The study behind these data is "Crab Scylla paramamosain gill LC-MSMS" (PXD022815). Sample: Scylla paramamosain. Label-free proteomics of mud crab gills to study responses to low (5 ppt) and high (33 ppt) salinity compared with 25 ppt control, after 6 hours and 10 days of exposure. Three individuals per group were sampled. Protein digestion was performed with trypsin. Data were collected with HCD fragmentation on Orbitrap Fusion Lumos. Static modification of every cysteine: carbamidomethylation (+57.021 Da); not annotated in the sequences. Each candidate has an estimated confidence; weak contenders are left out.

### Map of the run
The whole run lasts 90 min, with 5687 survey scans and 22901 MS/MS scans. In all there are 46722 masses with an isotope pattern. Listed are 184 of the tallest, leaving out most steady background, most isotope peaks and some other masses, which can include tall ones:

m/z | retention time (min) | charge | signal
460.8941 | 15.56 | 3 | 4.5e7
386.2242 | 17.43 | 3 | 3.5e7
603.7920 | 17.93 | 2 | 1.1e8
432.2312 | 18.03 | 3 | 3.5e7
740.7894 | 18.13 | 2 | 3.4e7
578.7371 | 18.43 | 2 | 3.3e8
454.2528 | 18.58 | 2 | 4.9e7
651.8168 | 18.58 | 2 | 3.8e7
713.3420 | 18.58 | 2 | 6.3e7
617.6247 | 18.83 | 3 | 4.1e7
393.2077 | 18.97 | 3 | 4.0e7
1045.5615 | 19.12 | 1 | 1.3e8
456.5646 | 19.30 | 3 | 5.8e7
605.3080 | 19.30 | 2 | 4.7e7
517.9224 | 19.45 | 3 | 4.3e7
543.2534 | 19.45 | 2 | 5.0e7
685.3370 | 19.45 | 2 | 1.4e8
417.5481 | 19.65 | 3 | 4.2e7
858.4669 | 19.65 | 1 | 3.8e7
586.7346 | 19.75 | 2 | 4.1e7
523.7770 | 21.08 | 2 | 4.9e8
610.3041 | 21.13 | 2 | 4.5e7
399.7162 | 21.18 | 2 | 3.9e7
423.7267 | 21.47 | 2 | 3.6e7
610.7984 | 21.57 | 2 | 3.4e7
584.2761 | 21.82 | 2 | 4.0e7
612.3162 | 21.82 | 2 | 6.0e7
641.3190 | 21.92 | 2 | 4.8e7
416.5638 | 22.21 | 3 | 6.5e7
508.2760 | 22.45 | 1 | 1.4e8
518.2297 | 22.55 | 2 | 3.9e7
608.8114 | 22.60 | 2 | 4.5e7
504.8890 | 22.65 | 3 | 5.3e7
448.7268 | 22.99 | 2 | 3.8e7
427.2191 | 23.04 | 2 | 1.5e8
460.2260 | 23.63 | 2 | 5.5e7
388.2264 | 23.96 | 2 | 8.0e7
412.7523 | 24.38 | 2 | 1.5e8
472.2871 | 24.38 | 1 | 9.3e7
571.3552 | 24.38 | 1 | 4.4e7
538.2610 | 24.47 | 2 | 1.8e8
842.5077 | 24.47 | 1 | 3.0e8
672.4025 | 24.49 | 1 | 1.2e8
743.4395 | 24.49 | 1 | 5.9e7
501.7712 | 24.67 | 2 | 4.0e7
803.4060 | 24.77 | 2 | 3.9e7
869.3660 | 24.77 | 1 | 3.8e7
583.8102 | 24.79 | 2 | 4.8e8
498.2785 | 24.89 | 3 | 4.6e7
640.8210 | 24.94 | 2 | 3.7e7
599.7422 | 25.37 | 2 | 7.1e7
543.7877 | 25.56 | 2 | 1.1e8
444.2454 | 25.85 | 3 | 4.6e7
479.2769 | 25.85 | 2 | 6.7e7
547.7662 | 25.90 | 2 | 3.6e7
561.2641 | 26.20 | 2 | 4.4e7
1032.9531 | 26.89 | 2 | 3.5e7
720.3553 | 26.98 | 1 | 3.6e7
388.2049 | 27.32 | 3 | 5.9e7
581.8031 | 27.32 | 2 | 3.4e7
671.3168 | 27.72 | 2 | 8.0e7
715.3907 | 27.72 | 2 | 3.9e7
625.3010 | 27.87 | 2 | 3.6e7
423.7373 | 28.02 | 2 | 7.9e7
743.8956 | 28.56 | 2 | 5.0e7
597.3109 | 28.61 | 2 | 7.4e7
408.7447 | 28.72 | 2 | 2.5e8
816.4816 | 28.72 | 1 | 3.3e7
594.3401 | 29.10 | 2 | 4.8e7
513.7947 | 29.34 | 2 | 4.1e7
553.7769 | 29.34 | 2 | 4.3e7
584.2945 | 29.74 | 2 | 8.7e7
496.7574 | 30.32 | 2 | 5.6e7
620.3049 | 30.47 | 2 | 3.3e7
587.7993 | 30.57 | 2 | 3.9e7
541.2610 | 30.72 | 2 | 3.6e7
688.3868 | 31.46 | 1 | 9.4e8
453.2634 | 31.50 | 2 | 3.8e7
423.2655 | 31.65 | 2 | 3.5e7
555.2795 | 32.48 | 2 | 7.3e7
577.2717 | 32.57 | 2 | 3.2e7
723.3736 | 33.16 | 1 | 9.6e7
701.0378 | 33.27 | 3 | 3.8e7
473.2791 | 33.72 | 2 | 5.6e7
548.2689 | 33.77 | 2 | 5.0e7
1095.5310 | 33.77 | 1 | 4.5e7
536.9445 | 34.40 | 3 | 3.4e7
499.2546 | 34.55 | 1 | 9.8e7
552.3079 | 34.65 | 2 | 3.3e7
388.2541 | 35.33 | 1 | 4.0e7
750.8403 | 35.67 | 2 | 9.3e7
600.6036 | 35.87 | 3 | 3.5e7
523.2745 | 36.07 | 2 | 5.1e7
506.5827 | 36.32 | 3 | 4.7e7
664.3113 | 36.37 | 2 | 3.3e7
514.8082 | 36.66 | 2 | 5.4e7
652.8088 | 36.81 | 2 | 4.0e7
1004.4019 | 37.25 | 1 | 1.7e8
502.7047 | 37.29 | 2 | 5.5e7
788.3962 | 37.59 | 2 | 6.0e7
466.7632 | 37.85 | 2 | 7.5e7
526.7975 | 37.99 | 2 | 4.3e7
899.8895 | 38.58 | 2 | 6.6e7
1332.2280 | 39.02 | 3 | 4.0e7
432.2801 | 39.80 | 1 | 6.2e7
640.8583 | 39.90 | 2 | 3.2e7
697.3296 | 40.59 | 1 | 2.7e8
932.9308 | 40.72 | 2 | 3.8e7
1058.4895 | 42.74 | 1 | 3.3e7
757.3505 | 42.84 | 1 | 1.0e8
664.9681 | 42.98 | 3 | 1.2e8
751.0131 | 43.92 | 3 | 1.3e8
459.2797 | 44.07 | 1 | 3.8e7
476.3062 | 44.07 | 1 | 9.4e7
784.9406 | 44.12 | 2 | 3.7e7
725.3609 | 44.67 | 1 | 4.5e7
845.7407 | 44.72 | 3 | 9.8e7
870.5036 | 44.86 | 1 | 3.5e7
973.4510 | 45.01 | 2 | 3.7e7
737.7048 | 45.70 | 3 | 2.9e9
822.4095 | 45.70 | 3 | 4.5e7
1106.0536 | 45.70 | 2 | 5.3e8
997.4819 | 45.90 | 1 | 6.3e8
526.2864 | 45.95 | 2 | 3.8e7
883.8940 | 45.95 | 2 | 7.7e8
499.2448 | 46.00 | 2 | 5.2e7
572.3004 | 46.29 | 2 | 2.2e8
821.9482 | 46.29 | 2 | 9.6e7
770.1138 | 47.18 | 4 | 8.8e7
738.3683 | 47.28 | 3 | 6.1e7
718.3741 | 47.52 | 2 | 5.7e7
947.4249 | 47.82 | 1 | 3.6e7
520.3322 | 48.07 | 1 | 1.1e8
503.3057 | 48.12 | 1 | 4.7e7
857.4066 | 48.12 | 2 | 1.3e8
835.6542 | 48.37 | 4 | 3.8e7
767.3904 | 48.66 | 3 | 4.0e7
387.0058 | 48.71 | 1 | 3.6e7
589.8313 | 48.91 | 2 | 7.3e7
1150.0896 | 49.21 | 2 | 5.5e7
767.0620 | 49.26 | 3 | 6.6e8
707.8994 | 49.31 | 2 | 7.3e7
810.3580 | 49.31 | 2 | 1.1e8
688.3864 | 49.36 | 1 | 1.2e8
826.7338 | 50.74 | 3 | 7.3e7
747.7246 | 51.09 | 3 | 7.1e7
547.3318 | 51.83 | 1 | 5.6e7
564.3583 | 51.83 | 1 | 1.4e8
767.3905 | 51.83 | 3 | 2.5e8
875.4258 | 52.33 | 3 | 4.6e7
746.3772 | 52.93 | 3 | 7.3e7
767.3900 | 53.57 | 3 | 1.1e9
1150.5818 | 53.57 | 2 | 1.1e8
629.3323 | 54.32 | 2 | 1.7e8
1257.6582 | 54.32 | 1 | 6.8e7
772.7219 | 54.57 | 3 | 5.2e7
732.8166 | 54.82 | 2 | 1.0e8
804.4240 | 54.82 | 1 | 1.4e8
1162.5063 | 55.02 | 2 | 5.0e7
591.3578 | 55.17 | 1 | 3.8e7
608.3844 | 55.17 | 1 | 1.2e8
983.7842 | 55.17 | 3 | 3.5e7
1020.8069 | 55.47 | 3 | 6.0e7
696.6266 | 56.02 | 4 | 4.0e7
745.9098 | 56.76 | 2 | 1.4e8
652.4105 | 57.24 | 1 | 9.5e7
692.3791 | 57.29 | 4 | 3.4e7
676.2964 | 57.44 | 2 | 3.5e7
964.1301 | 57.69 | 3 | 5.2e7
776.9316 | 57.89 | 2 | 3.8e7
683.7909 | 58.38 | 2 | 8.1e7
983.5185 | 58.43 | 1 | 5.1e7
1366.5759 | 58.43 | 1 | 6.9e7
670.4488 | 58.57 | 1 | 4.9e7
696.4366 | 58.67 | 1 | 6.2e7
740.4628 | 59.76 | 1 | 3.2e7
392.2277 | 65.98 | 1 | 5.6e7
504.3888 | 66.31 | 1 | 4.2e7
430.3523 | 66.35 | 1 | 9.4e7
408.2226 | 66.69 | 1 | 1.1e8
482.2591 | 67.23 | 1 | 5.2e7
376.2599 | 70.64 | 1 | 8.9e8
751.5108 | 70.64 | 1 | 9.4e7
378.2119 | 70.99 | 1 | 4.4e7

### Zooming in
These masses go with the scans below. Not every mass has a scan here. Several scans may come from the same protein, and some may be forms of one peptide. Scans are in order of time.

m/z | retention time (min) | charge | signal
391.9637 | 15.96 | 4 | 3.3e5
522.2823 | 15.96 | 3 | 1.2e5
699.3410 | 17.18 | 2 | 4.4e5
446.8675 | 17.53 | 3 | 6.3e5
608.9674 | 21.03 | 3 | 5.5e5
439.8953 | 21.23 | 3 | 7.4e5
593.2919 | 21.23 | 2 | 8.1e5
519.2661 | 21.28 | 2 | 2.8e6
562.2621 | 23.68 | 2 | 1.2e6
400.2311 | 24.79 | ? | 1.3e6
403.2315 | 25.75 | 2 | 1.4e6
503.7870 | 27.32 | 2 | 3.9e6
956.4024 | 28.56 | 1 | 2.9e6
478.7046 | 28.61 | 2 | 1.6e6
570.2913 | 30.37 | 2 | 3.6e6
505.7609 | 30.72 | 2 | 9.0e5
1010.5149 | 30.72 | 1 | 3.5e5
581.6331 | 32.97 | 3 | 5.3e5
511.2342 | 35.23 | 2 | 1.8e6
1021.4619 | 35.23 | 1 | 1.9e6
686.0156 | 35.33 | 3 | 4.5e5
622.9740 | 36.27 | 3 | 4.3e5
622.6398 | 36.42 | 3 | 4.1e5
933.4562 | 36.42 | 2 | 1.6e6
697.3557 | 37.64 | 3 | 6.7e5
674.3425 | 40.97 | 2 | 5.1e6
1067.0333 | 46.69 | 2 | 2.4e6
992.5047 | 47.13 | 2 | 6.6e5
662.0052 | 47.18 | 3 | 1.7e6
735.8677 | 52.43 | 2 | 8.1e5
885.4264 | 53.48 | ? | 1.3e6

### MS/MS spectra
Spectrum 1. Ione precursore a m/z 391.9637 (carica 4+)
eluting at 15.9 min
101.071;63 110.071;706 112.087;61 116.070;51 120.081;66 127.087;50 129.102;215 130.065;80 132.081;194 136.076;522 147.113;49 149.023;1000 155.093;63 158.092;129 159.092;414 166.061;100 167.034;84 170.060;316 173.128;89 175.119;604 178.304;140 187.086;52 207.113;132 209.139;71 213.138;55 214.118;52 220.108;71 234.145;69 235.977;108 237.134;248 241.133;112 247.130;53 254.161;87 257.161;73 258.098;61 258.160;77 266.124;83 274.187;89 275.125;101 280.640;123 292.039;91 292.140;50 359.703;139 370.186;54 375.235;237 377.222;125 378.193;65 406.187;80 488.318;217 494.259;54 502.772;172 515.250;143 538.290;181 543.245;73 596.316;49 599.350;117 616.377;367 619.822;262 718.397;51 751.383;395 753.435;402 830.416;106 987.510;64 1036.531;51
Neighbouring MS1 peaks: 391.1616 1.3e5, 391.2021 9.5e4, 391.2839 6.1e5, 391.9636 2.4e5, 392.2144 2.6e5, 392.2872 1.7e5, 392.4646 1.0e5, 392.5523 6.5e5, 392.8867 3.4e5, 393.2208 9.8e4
Plausible peptides:
1. LGGVYAPRPSTGPHR (0.90)
Ions assigned:
110.071 imm H
112.087 imm R-NH3
136.076 imm Y
158.092 y1-NH3
175.119 y1
214.118 GGV internal
292.140 GPH internal
494.259 y9-NH3^2
502.772 y9^2
538.290 y10^2
596.316 PRPSTG internal
619.822 y11^2
751.383 y7
987.510 y9-NH3

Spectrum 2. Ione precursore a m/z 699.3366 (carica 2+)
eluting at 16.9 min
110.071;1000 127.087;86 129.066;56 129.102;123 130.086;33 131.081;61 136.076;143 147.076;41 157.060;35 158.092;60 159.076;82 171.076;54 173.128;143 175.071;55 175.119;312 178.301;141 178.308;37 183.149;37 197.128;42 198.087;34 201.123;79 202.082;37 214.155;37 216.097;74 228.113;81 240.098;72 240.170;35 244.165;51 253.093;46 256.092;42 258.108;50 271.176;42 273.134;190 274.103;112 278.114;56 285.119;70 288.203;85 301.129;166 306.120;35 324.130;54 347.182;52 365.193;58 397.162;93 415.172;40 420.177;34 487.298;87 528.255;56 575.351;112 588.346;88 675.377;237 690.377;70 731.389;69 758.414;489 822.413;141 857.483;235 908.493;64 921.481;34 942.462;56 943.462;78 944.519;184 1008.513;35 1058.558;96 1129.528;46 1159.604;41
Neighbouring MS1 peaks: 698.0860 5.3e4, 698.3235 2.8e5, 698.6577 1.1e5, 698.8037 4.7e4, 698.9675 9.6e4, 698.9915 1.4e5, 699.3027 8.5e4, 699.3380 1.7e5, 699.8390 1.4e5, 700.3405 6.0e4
Plausible peptides:
1. SSTNSVM(ox)STAQLR (0.99)
Ions assigned:
147.076 a2
157.060 b2-H2O
158.092 y1-NH3
175.071 b2
175.119 y1
258.108 b3-H2O
271.176 y2-NH3
288.203 y2
487.298 y4
588.346 y5
675.377 y6
758.414 y7-CH4SO
822.413 y7
857.483 y8-CH4SO
921.481 y8
944.519 y9-CH4SO
1008.513 y9
1058.558 y10-CH4SO
1159.604 y11-CH4SO

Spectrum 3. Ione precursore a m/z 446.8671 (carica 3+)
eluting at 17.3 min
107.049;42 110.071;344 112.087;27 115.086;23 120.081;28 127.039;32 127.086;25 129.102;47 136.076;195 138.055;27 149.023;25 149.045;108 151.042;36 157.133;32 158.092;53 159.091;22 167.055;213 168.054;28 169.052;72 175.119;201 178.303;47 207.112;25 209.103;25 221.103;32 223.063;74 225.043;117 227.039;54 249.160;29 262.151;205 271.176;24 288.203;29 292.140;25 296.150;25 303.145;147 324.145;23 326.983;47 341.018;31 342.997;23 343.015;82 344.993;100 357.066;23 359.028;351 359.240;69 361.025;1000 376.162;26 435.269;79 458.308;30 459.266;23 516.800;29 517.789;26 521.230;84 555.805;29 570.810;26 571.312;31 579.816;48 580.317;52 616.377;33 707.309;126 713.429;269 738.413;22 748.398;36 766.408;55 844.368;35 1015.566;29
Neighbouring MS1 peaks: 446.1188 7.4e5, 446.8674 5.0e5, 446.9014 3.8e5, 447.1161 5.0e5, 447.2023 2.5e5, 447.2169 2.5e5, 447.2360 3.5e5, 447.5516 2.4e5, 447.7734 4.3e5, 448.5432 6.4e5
Plausible peptides:
1. IYAM(ox)HWGSDSR (0.70)
Ions assigned:
110.071 imm H
112.087 imm R-NH3
136.076 imm Y
158.092 y1-NH3
159.091 imm W
175.119 y1
249.160 a2
262.151 y2
521.230 y5
707.309 y6
844.368 y7

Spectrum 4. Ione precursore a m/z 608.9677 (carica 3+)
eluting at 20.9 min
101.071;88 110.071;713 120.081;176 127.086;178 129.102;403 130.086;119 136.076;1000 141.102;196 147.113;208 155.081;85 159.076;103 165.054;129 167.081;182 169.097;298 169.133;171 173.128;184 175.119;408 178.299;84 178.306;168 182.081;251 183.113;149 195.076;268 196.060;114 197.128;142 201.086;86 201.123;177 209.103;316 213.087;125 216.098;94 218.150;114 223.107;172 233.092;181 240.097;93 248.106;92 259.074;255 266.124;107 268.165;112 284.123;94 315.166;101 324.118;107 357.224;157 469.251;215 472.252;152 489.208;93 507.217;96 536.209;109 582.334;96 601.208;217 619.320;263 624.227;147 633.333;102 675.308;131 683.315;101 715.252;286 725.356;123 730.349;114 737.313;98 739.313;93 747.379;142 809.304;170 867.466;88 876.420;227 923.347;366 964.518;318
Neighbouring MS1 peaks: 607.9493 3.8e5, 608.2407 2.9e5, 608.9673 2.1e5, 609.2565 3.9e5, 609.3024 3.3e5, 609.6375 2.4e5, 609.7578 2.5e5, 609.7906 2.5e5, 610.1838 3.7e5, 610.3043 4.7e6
Plausible peptides:
1. LSAEAM(ox)QNPGEVIHQGK (0.90)
Ions assigned:
101.071 imm Q
110.071 imm H
129.102 y1-H2O
130.086 y1-NH3
147.113 y1
173.128 a2
183.113 b2-H2O
201.123 b2
315.166 y3-NH3
469.251 y4
582.334 y5
867.466 y8
964.518 y9

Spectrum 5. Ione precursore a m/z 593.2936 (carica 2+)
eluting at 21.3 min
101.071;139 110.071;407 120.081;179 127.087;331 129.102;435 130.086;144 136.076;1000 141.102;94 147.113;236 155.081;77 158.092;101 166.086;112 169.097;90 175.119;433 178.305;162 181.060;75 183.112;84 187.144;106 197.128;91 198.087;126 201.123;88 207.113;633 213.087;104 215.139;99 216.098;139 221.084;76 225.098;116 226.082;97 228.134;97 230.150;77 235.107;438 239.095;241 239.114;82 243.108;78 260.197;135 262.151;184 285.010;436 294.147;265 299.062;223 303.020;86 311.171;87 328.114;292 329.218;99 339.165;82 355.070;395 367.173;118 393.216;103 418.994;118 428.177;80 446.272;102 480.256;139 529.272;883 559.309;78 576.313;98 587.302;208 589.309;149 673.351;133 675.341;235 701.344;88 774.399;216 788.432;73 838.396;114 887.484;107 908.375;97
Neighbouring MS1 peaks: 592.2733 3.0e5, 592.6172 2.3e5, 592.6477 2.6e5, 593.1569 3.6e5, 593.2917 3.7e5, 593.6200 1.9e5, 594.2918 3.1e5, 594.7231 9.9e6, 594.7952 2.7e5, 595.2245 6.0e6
Plausible peptides:
1. YALTNTEVM(ox)K (0.85)
Ions assigned:
129.102 y1-H2O
130.086 y1-NH3
136.076 imm Y
147.113 y1
207.113 a2
230.150 y2-CH4SO
235.107 b2
294.147 y2
329.218 y3-CH4SO
393.216 y3
559.309 y5-CH4SO
673.351 y6-CH4SO
774.399 y7-CH4SO
838.396 y7
887.484 y8-CH4SO

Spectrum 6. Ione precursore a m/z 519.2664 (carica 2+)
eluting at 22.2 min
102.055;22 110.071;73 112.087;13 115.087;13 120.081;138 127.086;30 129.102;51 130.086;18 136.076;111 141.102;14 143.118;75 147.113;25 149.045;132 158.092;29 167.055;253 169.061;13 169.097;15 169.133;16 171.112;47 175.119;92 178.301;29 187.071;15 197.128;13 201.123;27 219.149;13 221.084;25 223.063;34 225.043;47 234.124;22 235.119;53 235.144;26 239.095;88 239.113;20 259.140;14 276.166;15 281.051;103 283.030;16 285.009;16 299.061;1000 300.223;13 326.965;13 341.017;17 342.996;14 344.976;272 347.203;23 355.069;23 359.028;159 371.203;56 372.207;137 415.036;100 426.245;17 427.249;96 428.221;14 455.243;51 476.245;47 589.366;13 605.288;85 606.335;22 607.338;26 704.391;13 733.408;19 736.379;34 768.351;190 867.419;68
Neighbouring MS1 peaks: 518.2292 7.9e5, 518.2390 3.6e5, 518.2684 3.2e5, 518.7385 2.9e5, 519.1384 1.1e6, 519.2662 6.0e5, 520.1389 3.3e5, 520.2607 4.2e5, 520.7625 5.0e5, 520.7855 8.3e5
Plausible peptides:
1. GLVYEEATR (0.99)
Ions assigned:
102.055 imm E
112.087 imm R-NH3
136.076 imm Y
143.118 a2
158.092 y1-NH3
171.112 b2
175.119 y1
259.140 y2-NH3
276.166 y2
347.203 y3
476.245 y4
605.288 y5
768.351 y6
867.419 y7

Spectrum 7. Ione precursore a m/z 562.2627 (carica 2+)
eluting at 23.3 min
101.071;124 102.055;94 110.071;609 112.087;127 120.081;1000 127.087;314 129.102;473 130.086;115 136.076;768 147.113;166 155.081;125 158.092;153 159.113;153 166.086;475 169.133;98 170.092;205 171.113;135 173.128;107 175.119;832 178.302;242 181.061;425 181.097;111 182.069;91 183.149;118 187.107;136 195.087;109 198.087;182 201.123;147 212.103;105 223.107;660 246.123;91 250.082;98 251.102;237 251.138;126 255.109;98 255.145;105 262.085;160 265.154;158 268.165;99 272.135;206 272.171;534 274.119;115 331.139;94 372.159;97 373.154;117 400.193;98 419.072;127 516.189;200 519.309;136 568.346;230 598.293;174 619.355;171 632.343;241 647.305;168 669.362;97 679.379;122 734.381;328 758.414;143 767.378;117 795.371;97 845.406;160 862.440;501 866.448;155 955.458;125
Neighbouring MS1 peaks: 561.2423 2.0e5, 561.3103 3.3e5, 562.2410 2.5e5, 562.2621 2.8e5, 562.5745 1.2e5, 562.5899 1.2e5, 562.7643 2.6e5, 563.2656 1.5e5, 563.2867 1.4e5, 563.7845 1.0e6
Plausible peptides: no confident match

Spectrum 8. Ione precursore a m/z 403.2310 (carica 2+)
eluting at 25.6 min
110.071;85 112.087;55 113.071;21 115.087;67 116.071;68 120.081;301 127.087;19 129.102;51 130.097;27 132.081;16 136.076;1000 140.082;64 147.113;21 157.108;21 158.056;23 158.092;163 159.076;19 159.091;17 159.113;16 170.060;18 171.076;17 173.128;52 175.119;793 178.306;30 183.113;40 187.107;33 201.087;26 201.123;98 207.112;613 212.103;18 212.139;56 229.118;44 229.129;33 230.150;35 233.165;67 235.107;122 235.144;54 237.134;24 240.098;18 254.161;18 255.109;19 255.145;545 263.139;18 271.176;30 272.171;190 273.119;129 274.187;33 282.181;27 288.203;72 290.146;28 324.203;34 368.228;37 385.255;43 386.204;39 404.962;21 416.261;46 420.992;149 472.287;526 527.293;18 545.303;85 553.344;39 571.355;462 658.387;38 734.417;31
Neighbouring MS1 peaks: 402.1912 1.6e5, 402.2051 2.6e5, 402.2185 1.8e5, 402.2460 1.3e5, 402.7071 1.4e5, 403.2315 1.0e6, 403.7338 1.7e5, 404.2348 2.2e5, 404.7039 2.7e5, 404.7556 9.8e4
Plausible peptides:
1. AYVSLPR (0.95)
Ions assigned:
112.087 imm R-NH3
136.076 imm Y
157.108 y1-H2O
158.092 y1-NH3
159.113 VS-CO internal
173.128 SL-CO internal
175.119 y1
183.113 SL-H2O internal
187.107 VS internal
201.123 SL internal
207.112 a2
235.107 b2
235.144 YV-CO internal
254.161 y2-H2O
255.145 y2-NH3
263.139 YV internal
272.171 y2
368.228 y3-NH3
385.255 y3
472.287 y4
553.344 y5-H2O
571.355 y5
734.417 y6

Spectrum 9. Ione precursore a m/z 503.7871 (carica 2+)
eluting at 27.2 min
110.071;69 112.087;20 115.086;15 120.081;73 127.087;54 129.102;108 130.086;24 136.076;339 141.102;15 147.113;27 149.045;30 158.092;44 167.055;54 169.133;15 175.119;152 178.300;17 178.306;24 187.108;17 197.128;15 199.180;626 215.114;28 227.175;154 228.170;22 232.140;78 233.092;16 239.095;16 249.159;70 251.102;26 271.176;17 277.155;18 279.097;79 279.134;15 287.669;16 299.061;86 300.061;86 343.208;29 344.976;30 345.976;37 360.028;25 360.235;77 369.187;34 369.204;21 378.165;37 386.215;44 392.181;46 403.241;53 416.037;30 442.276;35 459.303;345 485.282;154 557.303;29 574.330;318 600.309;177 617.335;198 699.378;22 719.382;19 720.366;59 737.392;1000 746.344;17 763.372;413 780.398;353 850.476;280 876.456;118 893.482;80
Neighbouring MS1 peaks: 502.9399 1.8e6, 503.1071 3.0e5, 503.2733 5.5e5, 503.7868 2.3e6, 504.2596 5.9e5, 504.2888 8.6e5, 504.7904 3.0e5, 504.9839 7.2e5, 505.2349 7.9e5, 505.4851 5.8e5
Plausible peptides: unknown

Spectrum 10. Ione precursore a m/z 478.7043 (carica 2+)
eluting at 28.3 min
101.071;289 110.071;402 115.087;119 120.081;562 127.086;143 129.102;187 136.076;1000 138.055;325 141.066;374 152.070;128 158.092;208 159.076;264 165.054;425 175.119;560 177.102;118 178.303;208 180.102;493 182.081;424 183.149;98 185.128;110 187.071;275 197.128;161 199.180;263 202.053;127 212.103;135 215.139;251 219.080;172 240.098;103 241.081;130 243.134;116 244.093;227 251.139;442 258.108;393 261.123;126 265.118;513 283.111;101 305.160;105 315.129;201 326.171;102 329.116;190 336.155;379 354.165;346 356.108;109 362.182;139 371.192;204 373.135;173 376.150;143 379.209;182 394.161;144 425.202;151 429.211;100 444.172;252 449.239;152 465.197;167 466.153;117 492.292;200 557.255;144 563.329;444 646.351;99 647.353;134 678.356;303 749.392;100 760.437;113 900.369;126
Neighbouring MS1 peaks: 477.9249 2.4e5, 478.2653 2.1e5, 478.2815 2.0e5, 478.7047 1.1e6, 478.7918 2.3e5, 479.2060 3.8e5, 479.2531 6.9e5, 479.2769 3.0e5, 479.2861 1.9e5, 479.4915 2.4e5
Plausible peptides:
1. ADQELAM(ox)Y (0.99)
Ions assigned:
101.071 imm Q
136.076 imm Y
159.076 a2
182.081 y1
187.071 b2
265.118 y2-CH4SO
315.129 b3
329.116 y2
336.155 y3-CH4SO
444.172 b4
449.239 y4-CH4SO
557.255 b5

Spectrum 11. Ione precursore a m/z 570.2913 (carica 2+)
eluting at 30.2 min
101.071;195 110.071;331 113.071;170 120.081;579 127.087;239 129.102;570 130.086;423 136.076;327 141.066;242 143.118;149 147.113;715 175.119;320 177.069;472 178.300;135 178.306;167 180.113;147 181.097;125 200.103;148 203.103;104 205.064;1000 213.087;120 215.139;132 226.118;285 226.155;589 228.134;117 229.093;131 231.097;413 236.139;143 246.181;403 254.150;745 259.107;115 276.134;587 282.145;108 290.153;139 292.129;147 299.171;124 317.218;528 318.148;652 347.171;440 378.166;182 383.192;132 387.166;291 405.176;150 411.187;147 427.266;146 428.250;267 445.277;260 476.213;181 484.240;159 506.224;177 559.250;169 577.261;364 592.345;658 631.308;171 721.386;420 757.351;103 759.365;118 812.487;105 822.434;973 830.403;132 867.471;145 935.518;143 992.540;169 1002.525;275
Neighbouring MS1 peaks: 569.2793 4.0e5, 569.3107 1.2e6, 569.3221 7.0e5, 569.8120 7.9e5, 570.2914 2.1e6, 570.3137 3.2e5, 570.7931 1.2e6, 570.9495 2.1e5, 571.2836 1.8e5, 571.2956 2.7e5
Plausible peptides:
1. M(ox)GLTEFQAVK (0.99)
Ions assigned:
101.071 imm Q
120.081 imm F
129.102 y1-H2O
130.086 y1-NH3
141.066 b2-CH4SO
147.113 y1
177.069 a2
200.103 QA internal
203.103 TE-CO internal
205.064 b2
213.087 TE-H2O internal
215.139 LT internal
231.097 TE internal
246.181 y2
254.150 b3-CH4SO
276.134 FQ internal
290.153 a3
299.171 QAV internal
317.218 y3
318.148 b3
347.171 FQA internal
378.166 TEF internal
387.166 EFQ-H2O internal
405.176 EFQ internal
427.266 y4-H2O
428.250 y4-NH3
445.277 y4
476.213 EFQA internal
484.240 b5-CH4SO
506.224 TEFQ internal
592.345 y5
631.308 b6-CH4SO
721.386 y6
759.365 b7-CH4SO
822.434 y7
830.403 b8-CH4SO
935.518 y8
992.540 y9

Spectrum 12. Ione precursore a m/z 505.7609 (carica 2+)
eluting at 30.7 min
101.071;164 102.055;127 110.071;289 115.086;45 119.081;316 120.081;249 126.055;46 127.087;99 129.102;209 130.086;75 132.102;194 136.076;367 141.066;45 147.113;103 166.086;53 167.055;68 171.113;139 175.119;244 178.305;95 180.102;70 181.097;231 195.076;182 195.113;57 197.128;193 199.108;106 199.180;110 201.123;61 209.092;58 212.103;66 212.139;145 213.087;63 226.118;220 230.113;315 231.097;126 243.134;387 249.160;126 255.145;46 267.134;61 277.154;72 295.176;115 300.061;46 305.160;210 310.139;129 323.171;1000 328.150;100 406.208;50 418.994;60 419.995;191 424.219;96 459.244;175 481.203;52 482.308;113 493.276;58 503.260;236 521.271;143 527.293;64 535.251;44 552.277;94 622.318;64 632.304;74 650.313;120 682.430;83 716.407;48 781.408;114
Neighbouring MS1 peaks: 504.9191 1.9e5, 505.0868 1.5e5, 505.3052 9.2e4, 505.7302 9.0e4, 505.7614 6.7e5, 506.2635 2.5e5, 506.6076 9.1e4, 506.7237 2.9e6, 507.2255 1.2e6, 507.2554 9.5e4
Plausible peptides:
1. TQPPQPTEL (0.95)
Ions assigned:
101.071 imm Q
102.055 imm E
132.102 y1
212.103 b2-H2O
213.087 b2-NH3
230.113 b2
243.134 y2-H2O
310.139 b3-NH3
406.208 b4-H2O
424.219 b4
459.244 y4
535.251 b5-NH3
552.277 b5
632.304 b6-NH3
781.408 y7

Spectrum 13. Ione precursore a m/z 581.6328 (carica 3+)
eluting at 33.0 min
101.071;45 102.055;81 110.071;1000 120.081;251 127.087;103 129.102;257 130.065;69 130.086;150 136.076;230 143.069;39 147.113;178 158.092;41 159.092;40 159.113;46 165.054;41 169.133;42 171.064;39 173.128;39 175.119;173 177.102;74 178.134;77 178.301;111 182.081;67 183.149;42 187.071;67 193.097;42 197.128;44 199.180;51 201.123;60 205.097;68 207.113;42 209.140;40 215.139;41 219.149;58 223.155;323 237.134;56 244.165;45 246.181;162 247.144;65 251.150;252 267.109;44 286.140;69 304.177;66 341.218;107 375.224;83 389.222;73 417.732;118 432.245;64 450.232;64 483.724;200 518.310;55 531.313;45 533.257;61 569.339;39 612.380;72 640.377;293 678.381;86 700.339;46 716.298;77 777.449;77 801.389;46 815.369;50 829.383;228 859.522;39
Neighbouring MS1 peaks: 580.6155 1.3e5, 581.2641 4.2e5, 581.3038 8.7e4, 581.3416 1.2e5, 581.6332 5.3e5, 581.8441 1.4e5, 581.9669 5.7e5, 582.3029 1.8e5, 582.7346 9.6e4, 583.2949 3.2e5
Plausible peptides:
1. HLASSGFEHVFVGEVK (0.99)
Ions assigned:
102.055 imm E
110.071 imm H
120.081 imm F
129.102 y1-H2O
130.086 y1-NH3
147.113 y1
177.102 GF-CO internal
187.071 GE internal
205.097 GF internal
209.140 HV-CO internal
219.149 VF-CO internal
223.155 a2
237.134 HV internal
246.181 y2
247.144 VF internal
251.150 b2
267.109 EH internal
286.140 VGE internal
304.177 b3-H2O
375.224 y3
432.245 y4
483.724 b9^2
531.313 y5
533.257 b10^2
678.381 y6
700.339 b7
777.449 y7
801.389 a8
829.383 b8

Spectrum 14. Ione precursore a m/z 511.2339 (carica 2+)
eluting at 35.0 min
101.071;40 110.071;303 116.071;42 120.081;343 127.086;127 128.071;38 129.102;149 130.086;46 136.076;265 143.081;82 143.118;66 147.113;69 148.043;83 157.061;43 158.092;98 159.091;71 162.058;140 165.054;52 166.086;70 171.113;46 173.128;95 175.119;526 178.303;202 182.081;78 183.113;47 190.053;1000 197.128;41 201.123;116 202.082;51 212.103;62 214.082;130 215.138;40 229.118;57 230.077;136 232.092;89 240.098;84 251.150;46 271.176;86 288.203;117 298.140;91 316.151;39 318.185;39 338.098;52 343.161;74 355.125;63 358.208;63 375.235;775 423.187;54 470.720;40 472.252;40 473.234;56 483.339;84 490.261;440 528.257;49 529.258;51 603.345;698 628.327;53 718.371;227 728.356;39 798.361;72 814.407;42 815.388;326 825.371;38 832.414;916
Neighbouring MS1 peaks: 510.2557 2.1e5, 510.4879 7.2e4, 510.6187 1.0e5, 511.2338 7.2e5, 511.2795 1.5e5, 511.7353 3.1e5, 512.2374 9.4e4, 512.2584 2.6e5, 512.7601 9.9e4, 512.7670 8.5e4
Plausible peptides:
1. (ac)-M(ox)NDLDSLR (0.99)
Ions assigned:
158.092 y1-NH3
162.058 a1
173.128 SL-CO internal
175.119 y1
183.113 SL-H2O internal
190.053 b1
201.123 SL internal
202.082 ND-CO internal
229.118 DL internal
230.077 ND internal
240.098 b2-CH4SO
271.176 y2-NH3
288.203 y2
298.140 LDS-H2O internal
316.151 LDS internal
343.161 NDL internal
355.125 b3-CH4SO
358.208 y3-NH3
375.235 y3
472.252 y4-H2O
473.234 y4-NH3
490.261 y4
603.345 y5
718.371 y6
814.407 y7-H2O
815.388 y7-NH3
832.414 y7

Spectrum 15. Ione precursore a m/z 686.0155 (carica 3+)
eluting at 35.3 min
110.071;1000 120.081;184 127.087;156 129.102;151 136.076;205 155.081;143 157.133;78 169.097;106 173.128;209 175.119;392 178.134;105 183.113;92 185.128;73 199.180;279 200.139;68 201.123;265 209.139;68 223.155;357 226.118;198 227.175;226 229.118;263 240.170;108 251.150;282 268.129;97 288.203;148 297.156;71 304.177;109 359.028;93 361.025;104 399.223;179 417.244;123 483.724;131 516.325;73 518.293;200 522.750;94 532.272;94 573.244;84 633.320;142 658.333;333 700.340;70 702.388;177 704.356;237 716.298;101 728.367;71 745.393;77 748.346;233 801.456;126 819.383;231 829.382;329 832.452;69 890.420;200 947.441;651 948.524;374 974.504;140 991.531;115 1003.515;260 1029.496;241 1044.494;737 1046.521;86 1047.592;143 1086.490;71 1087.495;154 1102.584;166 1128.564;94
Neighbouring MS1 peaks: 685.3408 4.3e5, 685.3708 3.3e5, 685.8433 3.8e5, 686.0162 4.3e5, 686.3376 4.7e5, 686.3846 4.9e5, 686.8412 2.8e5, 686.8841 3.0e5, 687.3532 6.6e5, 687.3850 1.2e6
Plausible peptides: unknown

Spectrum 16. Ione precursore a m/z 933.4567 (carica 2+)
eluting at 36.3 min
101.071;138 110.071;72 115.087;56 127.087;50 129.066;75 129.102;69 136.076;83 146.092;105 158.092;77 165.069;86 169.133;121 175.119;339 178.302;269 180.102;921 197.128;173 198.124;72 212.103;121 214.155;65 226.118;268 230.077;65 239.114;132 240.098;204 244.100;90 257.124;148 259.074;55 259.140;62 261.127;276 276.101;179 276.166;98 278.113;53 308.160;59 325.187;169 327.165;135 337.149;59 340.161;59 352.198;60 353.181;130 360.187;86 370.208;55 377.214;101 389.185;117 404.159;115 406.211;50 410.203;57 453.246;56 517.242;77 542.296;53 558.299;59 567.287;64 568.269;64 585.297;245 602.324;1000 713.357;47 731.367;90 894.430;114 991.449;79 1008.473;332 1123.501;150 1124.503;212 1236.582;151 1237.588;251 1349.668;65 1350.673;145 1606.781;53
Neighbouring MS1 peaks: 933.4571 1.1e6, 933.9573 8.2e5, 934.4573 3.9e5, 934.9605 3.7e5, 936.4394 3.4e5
Plausible peptides:
1. LM(ox)QQLLDNYEPQTTR (0.99)
Ions assigned:
101.071 imm Q
136.076 imm Y
158.092 y1-NH3
175.119 y1
197.128 b2-CH4SO
259.140 y2-NH3
261.127 b2
276.166 y2
325.187 b3-CH4SO
327.165 PQT internal
360.187 y3-NH3
370.208 QQL internal
377.214 y3
389.185 b3
404.159 M(ox)QQ internal
453.246 b4-CH4SO
517.242 b4
585.297 y5-NH3
602.324 y5
713.357 y6-H2O
731.367 y6
894.430 y7
991.449 y8-NH3
1008.473 y8
1123.501 y9
1236.582 y10
1349.668 y11

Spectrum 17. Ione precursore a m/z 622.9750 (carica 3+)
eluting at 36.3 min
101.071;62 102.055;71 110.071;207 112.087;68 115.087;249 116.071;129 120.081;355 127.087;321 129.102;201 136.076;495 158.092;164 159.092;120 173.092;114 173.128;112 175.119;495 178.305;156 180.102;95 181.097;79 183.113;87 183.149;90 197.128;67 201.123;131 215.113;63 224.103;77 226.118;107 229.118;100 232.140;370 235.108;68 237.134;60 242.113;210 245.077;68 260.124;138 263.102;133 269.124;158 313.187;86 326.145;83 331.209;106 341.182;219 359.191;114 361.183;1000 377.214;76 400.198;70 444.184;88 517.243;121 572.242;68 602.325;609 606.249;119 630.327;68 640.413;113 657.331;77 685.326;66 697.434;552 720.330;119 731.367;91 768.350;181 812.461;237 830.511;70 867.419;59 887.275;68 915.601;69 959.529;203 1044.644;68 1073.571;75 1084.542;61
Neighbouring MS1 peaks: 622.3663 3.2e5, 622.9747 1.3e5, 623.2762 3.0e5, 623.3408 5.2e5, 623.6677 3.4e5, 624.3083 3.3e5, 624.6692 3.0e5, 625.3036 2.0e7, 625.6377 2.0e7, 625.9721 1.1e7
Plausible peptides:
1. LM(ox)QQLLDNYEPQTTR as its M+1 isotope (0.80)
Ions assigned:
101.071 imm Q
102.055 imm E
112.087 imm R-NH3
136.076 imm Y
158.092 y1-NH3
175.119 y1
197.128 b2-CH4SO
377.214 y3
517.243 b4
602.325 y5
630.327 b5
731.367 y6

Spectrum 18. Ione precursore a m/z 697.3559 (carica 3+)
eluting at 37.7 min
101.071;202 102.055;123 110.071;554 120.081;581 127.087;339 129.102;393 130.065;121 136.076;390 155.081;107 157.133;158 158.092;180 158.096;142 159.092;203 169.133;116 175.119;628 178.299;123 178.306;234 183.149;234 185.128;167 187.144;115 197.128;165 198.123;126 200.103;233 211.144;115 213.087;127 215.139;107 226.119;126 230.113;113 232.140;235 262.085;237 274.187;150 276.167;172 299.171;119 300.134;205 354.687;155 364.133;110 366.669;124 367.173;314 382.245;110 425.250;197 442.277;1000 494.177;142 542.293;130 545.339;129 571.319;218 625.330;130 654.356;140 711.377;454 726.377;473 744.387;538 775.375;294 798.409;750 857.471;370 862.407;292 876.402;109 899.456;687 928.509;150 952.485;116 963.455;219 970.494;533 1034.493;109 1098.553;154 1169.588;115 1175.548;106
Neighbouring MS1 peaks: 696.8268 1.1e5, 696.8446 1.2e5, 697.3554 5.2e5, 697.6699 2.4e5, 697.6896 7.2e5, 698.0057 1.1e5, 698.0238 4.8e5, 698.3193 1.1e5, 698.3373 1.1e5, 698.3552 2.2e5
Plausible peptides:
1. KNALDTTLAQATSGM(ox)EPIGR (0.99)
Ions assigned:
101.071 imm Q
102.055 imm E
158.092 y1-NH3
175.119 y1
226.119 b2-NH3
232.140 y2
299.171 NAL internal
425.250 y4-NH3
442.277 y4
542.293 b5
571.319 y5
625.330 b6-H2O
654.356 y6-CH4SO
711.377 y7-CH4SO
726.377 b7-H2O
744.387 b7
775.375 y7
798.409 y8-CH4SO
857.471 b8
862.407 y8
899.456 y9-CH4SO
928.509 b9
963.455 y9
970.494 y10-CH4SO
1034.493 y10
1098.553 y11-CH4SO
1169.588 y12-CH4SO

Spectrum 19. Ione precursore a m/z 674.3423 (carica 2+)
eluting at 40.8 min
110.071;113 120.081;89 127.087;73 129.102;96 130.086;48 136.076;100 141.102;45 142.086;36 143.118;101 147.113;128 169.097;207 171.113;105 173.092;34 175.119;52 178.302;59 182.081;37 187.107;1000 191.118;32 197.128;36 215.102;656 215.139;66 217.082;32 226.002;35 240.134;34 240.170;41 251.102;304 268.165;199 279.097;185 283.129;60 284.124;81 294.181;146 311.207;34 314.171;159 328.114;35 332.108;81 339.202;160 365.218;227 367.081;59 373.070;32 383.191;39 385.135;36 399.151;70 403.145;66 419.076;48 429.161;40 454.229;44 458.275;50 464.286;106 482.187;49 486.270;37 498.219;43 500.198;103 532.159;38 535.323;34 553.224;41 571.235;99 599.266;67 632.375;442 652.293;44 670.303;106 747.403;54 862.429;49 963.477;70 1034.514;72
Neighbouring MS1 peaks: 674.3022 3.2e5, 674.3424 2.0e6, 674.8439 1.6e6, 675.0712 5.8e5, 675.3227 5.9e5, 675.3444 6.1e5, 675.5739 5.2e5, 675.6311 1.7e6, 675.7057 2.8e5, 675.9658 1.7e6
Plausible peptides:
1. DVVATDDPAVAFK (0.99)
Ions assigned:
120.081 imm F
129.102 y1-H2O
130.086 y1-NH3
141.102 PA-CO internal
143.118 VA-CO internal
147.113 y1
169.097 PA internal
171.113 VA internal
173.092 AT internal
187.107 a2
215.102 b2
217.082 TD internal
268.165 PAV internal
284.124 DPA internal
294.181 y2
314.171 b3
328.114 DDP internal
332.108 TDD internal
339.202 PAVA internal
365.218 y3
383.191 DPAV internal
399.151 DDPA internal
403.145 ATDD internal
429.161 TDDP internal
464.286 y4
486.270 PAVAF internal
535.323 y5
632.375 y6
747.403 y7
862.429 y8
963.477 y9
1034.514 y10

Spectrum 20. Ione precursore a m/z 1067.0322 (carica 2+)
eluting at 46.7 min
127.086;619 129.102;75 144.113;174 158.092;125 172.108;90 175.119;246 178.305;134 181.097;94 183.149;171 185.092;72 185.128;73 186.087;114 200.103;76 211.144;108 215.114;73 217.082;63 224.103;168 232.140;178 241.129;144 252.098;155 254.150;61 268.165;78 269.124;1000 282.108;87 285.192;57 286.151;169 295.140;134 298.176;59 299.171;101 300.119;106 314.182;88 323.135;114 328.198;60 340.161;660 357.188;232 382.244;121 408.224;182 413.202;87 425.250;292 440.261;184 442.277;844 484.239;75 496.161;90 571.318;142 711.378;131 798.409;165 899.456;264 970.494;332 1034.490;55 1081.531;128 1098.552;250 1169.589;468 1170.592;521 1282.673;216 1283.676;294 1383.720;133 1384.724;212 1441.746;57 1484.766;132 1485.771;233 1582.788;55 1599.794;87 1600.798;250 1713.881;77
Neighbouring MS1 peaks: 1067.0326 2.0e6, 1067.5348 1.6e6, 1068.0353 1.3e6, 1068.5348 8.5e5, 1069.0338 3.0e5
Plausible peptides:
1. K(carb)NALDTTLAQATSGM(ox)EPIGR (0.35)
Ions assigned:
144.113 a1
158.092 y1-NH3
175.119 y1
215.114 y2-NH3
232.140 y2
268.165 PIG internal
269.124 b2-NH3
286.151 b2
299.171 NAL internal
328.198 y3-NH3
340.161 b3-NH3
357.188 b3
425.250 y4-NH3
442.277 y4
571.318 y5
711.378 y7-CH4SO
798.409 y8-CH4SO
899.456 y9-CH4SO
970.494 y10-CH4SO
1034.490 y10
1098.552 y11-CH4SO
1169.589 y12-CH4SO
1170.592 y12-CH4SO M+1
1282.673 y13-CH4SO
1283.676 y13-CH4SO M+1
1383.720 y14-CH4SO
1384.724 y14-CH4SO M+1
1484.766 y15-CH4SO
1485.771 y15-CH4SO M+1
1599.794 y16-CH4SO

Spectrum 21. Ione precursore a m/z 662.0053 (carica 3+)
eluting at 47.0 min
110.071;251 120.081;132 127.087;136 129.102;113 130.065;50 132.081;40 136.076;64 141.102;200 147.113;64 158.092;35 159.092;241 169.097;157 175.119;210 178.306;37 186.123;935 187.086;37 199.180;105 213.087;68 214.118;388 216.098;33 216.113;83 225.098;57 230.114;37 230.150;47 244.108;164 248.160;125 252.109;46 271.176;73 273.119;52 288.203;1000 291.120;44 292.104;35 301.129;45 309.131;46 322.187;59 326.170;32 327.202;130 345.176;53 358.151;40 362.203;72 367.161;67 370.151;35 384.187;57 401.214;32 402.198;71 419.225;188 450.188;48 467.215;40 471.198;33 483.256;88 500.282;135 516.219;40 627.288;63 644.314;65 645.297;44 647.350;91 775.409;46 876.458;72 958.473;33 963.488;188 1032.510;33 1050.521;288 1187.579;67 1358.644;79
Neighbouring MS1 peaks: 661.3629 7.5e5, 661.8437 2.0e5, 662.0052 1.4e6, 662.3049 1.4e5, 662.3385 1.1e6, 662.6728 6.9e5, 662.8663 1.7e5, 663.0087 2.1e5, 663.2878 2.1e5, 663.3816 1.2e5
Plausible peptides:
1. NVIIWGNHSSTQFPDLR (0.99)
Ions assigned:
110.071 imm H
120.081 imm F
158.092 y1-NH3
159.092 imm W
175.119 y1
186.123 a2
213.087 PD internal
214.118 b2
216.113 WG-CO internal
225.098 HS internal
230.114 TQ internal
244.108 WG internal
252.109 NH internal
271.176 y2-NH3
288.203 y2
309.131 GNH internal
326.170 PDL internal
327.202 b3
358.151 WGN internal
483.256 y4-NH3
500.282 y4
647.350 y5
775.409 y6
876.458 y7
963.488 y8
1032.510 y9-H2O
1050.521 y9
1187.579 y10
1358.644 y12

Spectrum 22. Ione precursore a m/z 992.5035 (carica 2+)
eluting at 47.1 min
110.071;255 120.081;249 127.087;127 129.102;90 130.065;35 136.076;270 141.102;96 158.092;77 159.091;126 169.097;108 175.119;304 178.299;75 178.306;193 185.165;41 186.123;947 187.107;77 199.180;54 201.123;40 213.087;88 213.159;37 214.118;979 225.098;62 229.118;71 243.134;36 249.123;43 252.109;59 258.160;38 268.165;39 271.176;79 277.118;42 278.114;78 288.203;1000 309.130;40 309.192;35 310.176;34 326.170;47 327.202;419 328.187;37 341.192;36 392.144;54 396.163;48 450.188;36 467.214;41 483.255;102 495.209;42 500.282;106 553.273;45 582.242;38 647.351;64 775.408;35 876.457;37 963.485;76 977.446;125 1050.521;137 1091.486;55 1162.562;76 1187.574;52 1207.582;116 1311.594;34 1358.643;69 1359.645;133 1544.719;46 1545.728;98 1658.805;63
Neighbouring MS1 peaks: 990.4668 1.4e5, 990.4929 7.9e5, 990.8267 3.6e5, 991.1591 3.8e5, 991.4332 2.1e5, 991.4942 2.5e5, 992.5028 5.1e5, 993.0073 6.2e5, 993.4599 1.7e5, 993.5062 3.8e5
Same neutral mass as scan 21, at another charge and at about the same time. The peaks in common include that scan's y4, y5, y6, y7, y8, y9, y10 and y12.
Plausible peptides:
1. NVIIWGNHSSTQFPDLR (0.99)
Ions assigned:
110.071 imm H
120.081 imm F
158.092 y1-NH3
159.091 imm W
175.119 y1
185.165 VI-CO internal
186.123 a2
201.123 DL-CO internal
213.087 PD internal
213.159 VI internal
214.118 b2
225.098 HS internal
229.118 DL internal
252.109 NH internal
271.176 y2-NH3
288.203 y2
309.130 GNH internal
309.192 b3-H2O
310.176 b3-NH3
326.170 PDL internal
327.202 b3
396.163 GNHS internal
483.255 y4-NH3
495.209 WGNH internal
500.282 y4
647.351 y5
775.408 y6
876.457 y7
963.485 y8
1050.521 y9
1187.574 y10
1358.643 y12
1544.719 y13

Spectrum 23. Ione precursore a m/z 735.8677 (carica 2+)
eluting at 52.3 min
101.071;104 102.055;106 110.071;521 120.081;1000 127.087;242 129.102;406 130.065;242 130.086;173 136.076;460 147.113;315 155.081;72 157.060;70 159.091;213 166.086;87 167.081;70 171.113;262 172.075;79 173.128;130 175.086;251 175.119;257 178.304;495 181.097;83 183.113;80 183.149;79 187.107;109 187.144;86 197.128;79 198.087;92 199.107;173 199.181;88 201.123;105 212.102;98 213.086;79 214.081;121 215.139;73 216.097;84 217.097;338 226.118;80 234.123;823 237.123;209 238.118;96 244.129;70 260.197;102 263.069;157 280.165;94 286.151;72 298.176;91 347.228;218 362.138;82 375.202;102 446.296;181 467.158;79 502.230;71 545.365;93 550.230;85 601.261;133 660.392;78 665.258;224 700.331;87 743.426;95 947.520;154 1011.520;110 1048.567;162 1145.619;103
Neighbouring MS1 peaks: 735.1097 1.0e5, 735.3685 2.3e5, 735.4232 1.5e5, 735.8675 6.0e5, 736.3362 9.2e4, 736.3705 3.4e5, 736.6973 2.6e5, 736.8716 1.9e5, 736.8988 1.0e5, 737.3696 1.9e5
Plausible peptides:
1. NFPTGFM(ox)DVVSIK (0.99)
Ions assigned:
120.081 imm F
129.102 y1-H2O
130.086 y1-NH3
147.113 y1
234.123 a2
260.197 y2
347.228 y3
362.138 M(ox)DV internal
446.296 y4
467.158 GFM(ox)D internal
545.365 y5
550.230 PTGFM(ox) internal
660.392 y6
665.258 PTGFM(ox)D internal
743.426 y7-CH4SO
947.520 y9-CH4SO
1011.520 y9
1048.567 y10-CH4SO
1145.619 y11-CH4SO

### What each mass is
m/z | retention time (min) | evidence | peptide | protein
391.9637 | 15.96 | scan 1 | LGGVYAPRPSTGPHR | 40S ribosomal protein S4 (A0AAW0ULN2)
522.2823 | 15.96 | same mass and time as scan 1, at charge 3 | LGGVYAPRPSTGPHR | 40S ribosomal protein S4 (A0AAW0ULN2)
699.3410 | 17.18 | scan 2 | SSTNSVM(ox)STAQLR | EndoU domain-containing protein (A0AAW0T6K4)
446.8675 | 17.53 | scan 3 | IYAM(ox)HWGSDSR (uncertain) | G protein beta 1 (H9C3G7), if the peptide is right
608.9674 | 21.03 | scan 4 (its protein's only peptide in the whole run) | LSAEAM(ox)QNPGEVIHQGK | RNA transcription, translation and transport factor protein (A0AAW0UQ87) (rests on one peptide)
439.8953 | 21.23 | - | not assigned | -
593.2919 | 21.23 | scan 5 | YALTNTEVM(ox)K | 40S ribosomal protein S4 (A0AAW0ULN2)
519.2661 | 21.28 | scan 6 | GLVYEEATR | Chitin-binding type-2 domain-containing protein (A0AAW0UWD4)
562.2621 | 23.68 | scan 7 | not assigned | -
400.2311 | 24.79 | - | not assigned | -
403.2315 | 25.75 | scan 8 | AYVSLPR | 40S ribosomal protein S4 (A0AAW0ULN2)
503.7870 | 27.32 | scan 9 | not assigned | -
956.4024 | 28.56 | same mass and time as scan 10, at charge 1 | ADQELAM(ox)Y | G protein beta 1 (H9C3G7)
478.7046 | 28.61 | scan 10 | ADQELAM(ox)Y | G protein beta 1 (H9C3G7)
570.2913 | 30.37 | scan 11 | M(ox)GLTEFQAVK | Arginine kinase Scy p 2.0101 (H6VGI3)
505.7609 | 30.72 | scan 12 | TQPPQPTEL | Chitin-binding type-2 domain-containing protein (A0AAW0UWD4)
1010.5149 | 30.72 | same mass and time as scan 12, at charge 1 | TQPPQPTEL | Chitin-binding type-2 domain-containing protein (A0AAW0UWD4)
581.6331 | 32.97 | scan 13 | HLASSGFEHVFVGEVK | EndoU domain-containing protein (A0AAW0T6K4)
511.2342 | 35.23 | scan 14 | (ac)-M(ox)NDLDSLR | G protein beta 1 (H9C3G7)
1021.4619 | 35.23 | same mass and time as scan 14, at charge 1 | (ac)-M(ox)NDLDSLR | G protein beta 1 (H9C3G7)
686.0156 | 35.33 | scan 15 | not assigned | -
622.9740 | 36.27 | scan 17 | LM(ox)QQLLDNYEPQTTR as its M+1 isotope (uncertain) | EndoU domain-containing protein (A0AAW0T6K4), if the peptide is right
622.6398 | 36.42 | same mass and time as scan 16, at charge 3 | LM(ox)QQLLDNYEPQTTR | EndoU domain-containing protein (A0AAW0T6K4)
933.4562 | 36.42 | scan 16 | LM(ox)QQLLDNYEPQTTR | EndoU domain-containing protein (A0AAW0T6K4)
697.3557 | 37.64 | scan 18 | KNALDTTLAQATSGM(ox)EPIGR | G protein beta 1 (H9C3G7)
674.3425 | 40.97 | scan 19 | DVVATDDPAVAFK | Malate dehydrogenase (A0AAW0TZ56)
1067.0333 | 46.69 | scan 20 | K(carb)NALDTTLAQATSGM(ox)EPIGR (only a guess) | G protein beta 1 (H9C3G7), if the peptide is right
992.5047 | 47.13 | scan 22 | NVIIWGNHSSTQFPDLR | Malate dehydrogenase (A0AAW0TZ56)
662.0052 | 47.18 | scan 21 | NVIIWGNHSSTQFPDLR | Malate dehydrogenase (A0AAW0TZ56)
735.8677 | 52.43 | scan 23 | NFPTGFM(ox)DVVSIK | 40S ribosomal protein S4 (A0AAW0ULN2)
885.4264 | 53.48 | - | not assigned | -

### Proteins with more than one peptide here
- Scans 1, 5, 8 and 23: 4 peptides of 40S ribosomal protein S4 (O3P69_003329, A0AAW0ULN2). These scans cover residues 42-56, 73-82, 100-112 and 253-259 of its 280 residues.
- Scans 2, 13 and 16: 3 peptides of EndoU domain-containing protein (O3P69_015383, A0AAW0T6K4). These scans cover residues 64-76, 129-143 and 203-218 of its 330 residues. Scan 17 may belong here too.
- Scans 6 and 12: 2 peptides of Chitin-binding type-2 domain-containing protein (O3P69_000219, A0AAW0UWD4). These scans cover residues 80-88 and 192-200 of its 257 residues.
- Scans 10, 14 and 18: 3 peptides of G protein beta 1 (H9C3G7). These scans cover residues 1-8, 23-42 and 257-264 of its 340 residues. Scans 3 and 20 may belong here too.
- Scans 19, 21 and 22: 2 peptides of Malate dehydrogenase (O3P69_013232, A0AAW0TZ56). These scans cover residues 67-79 and 180-196 of its 332 residues.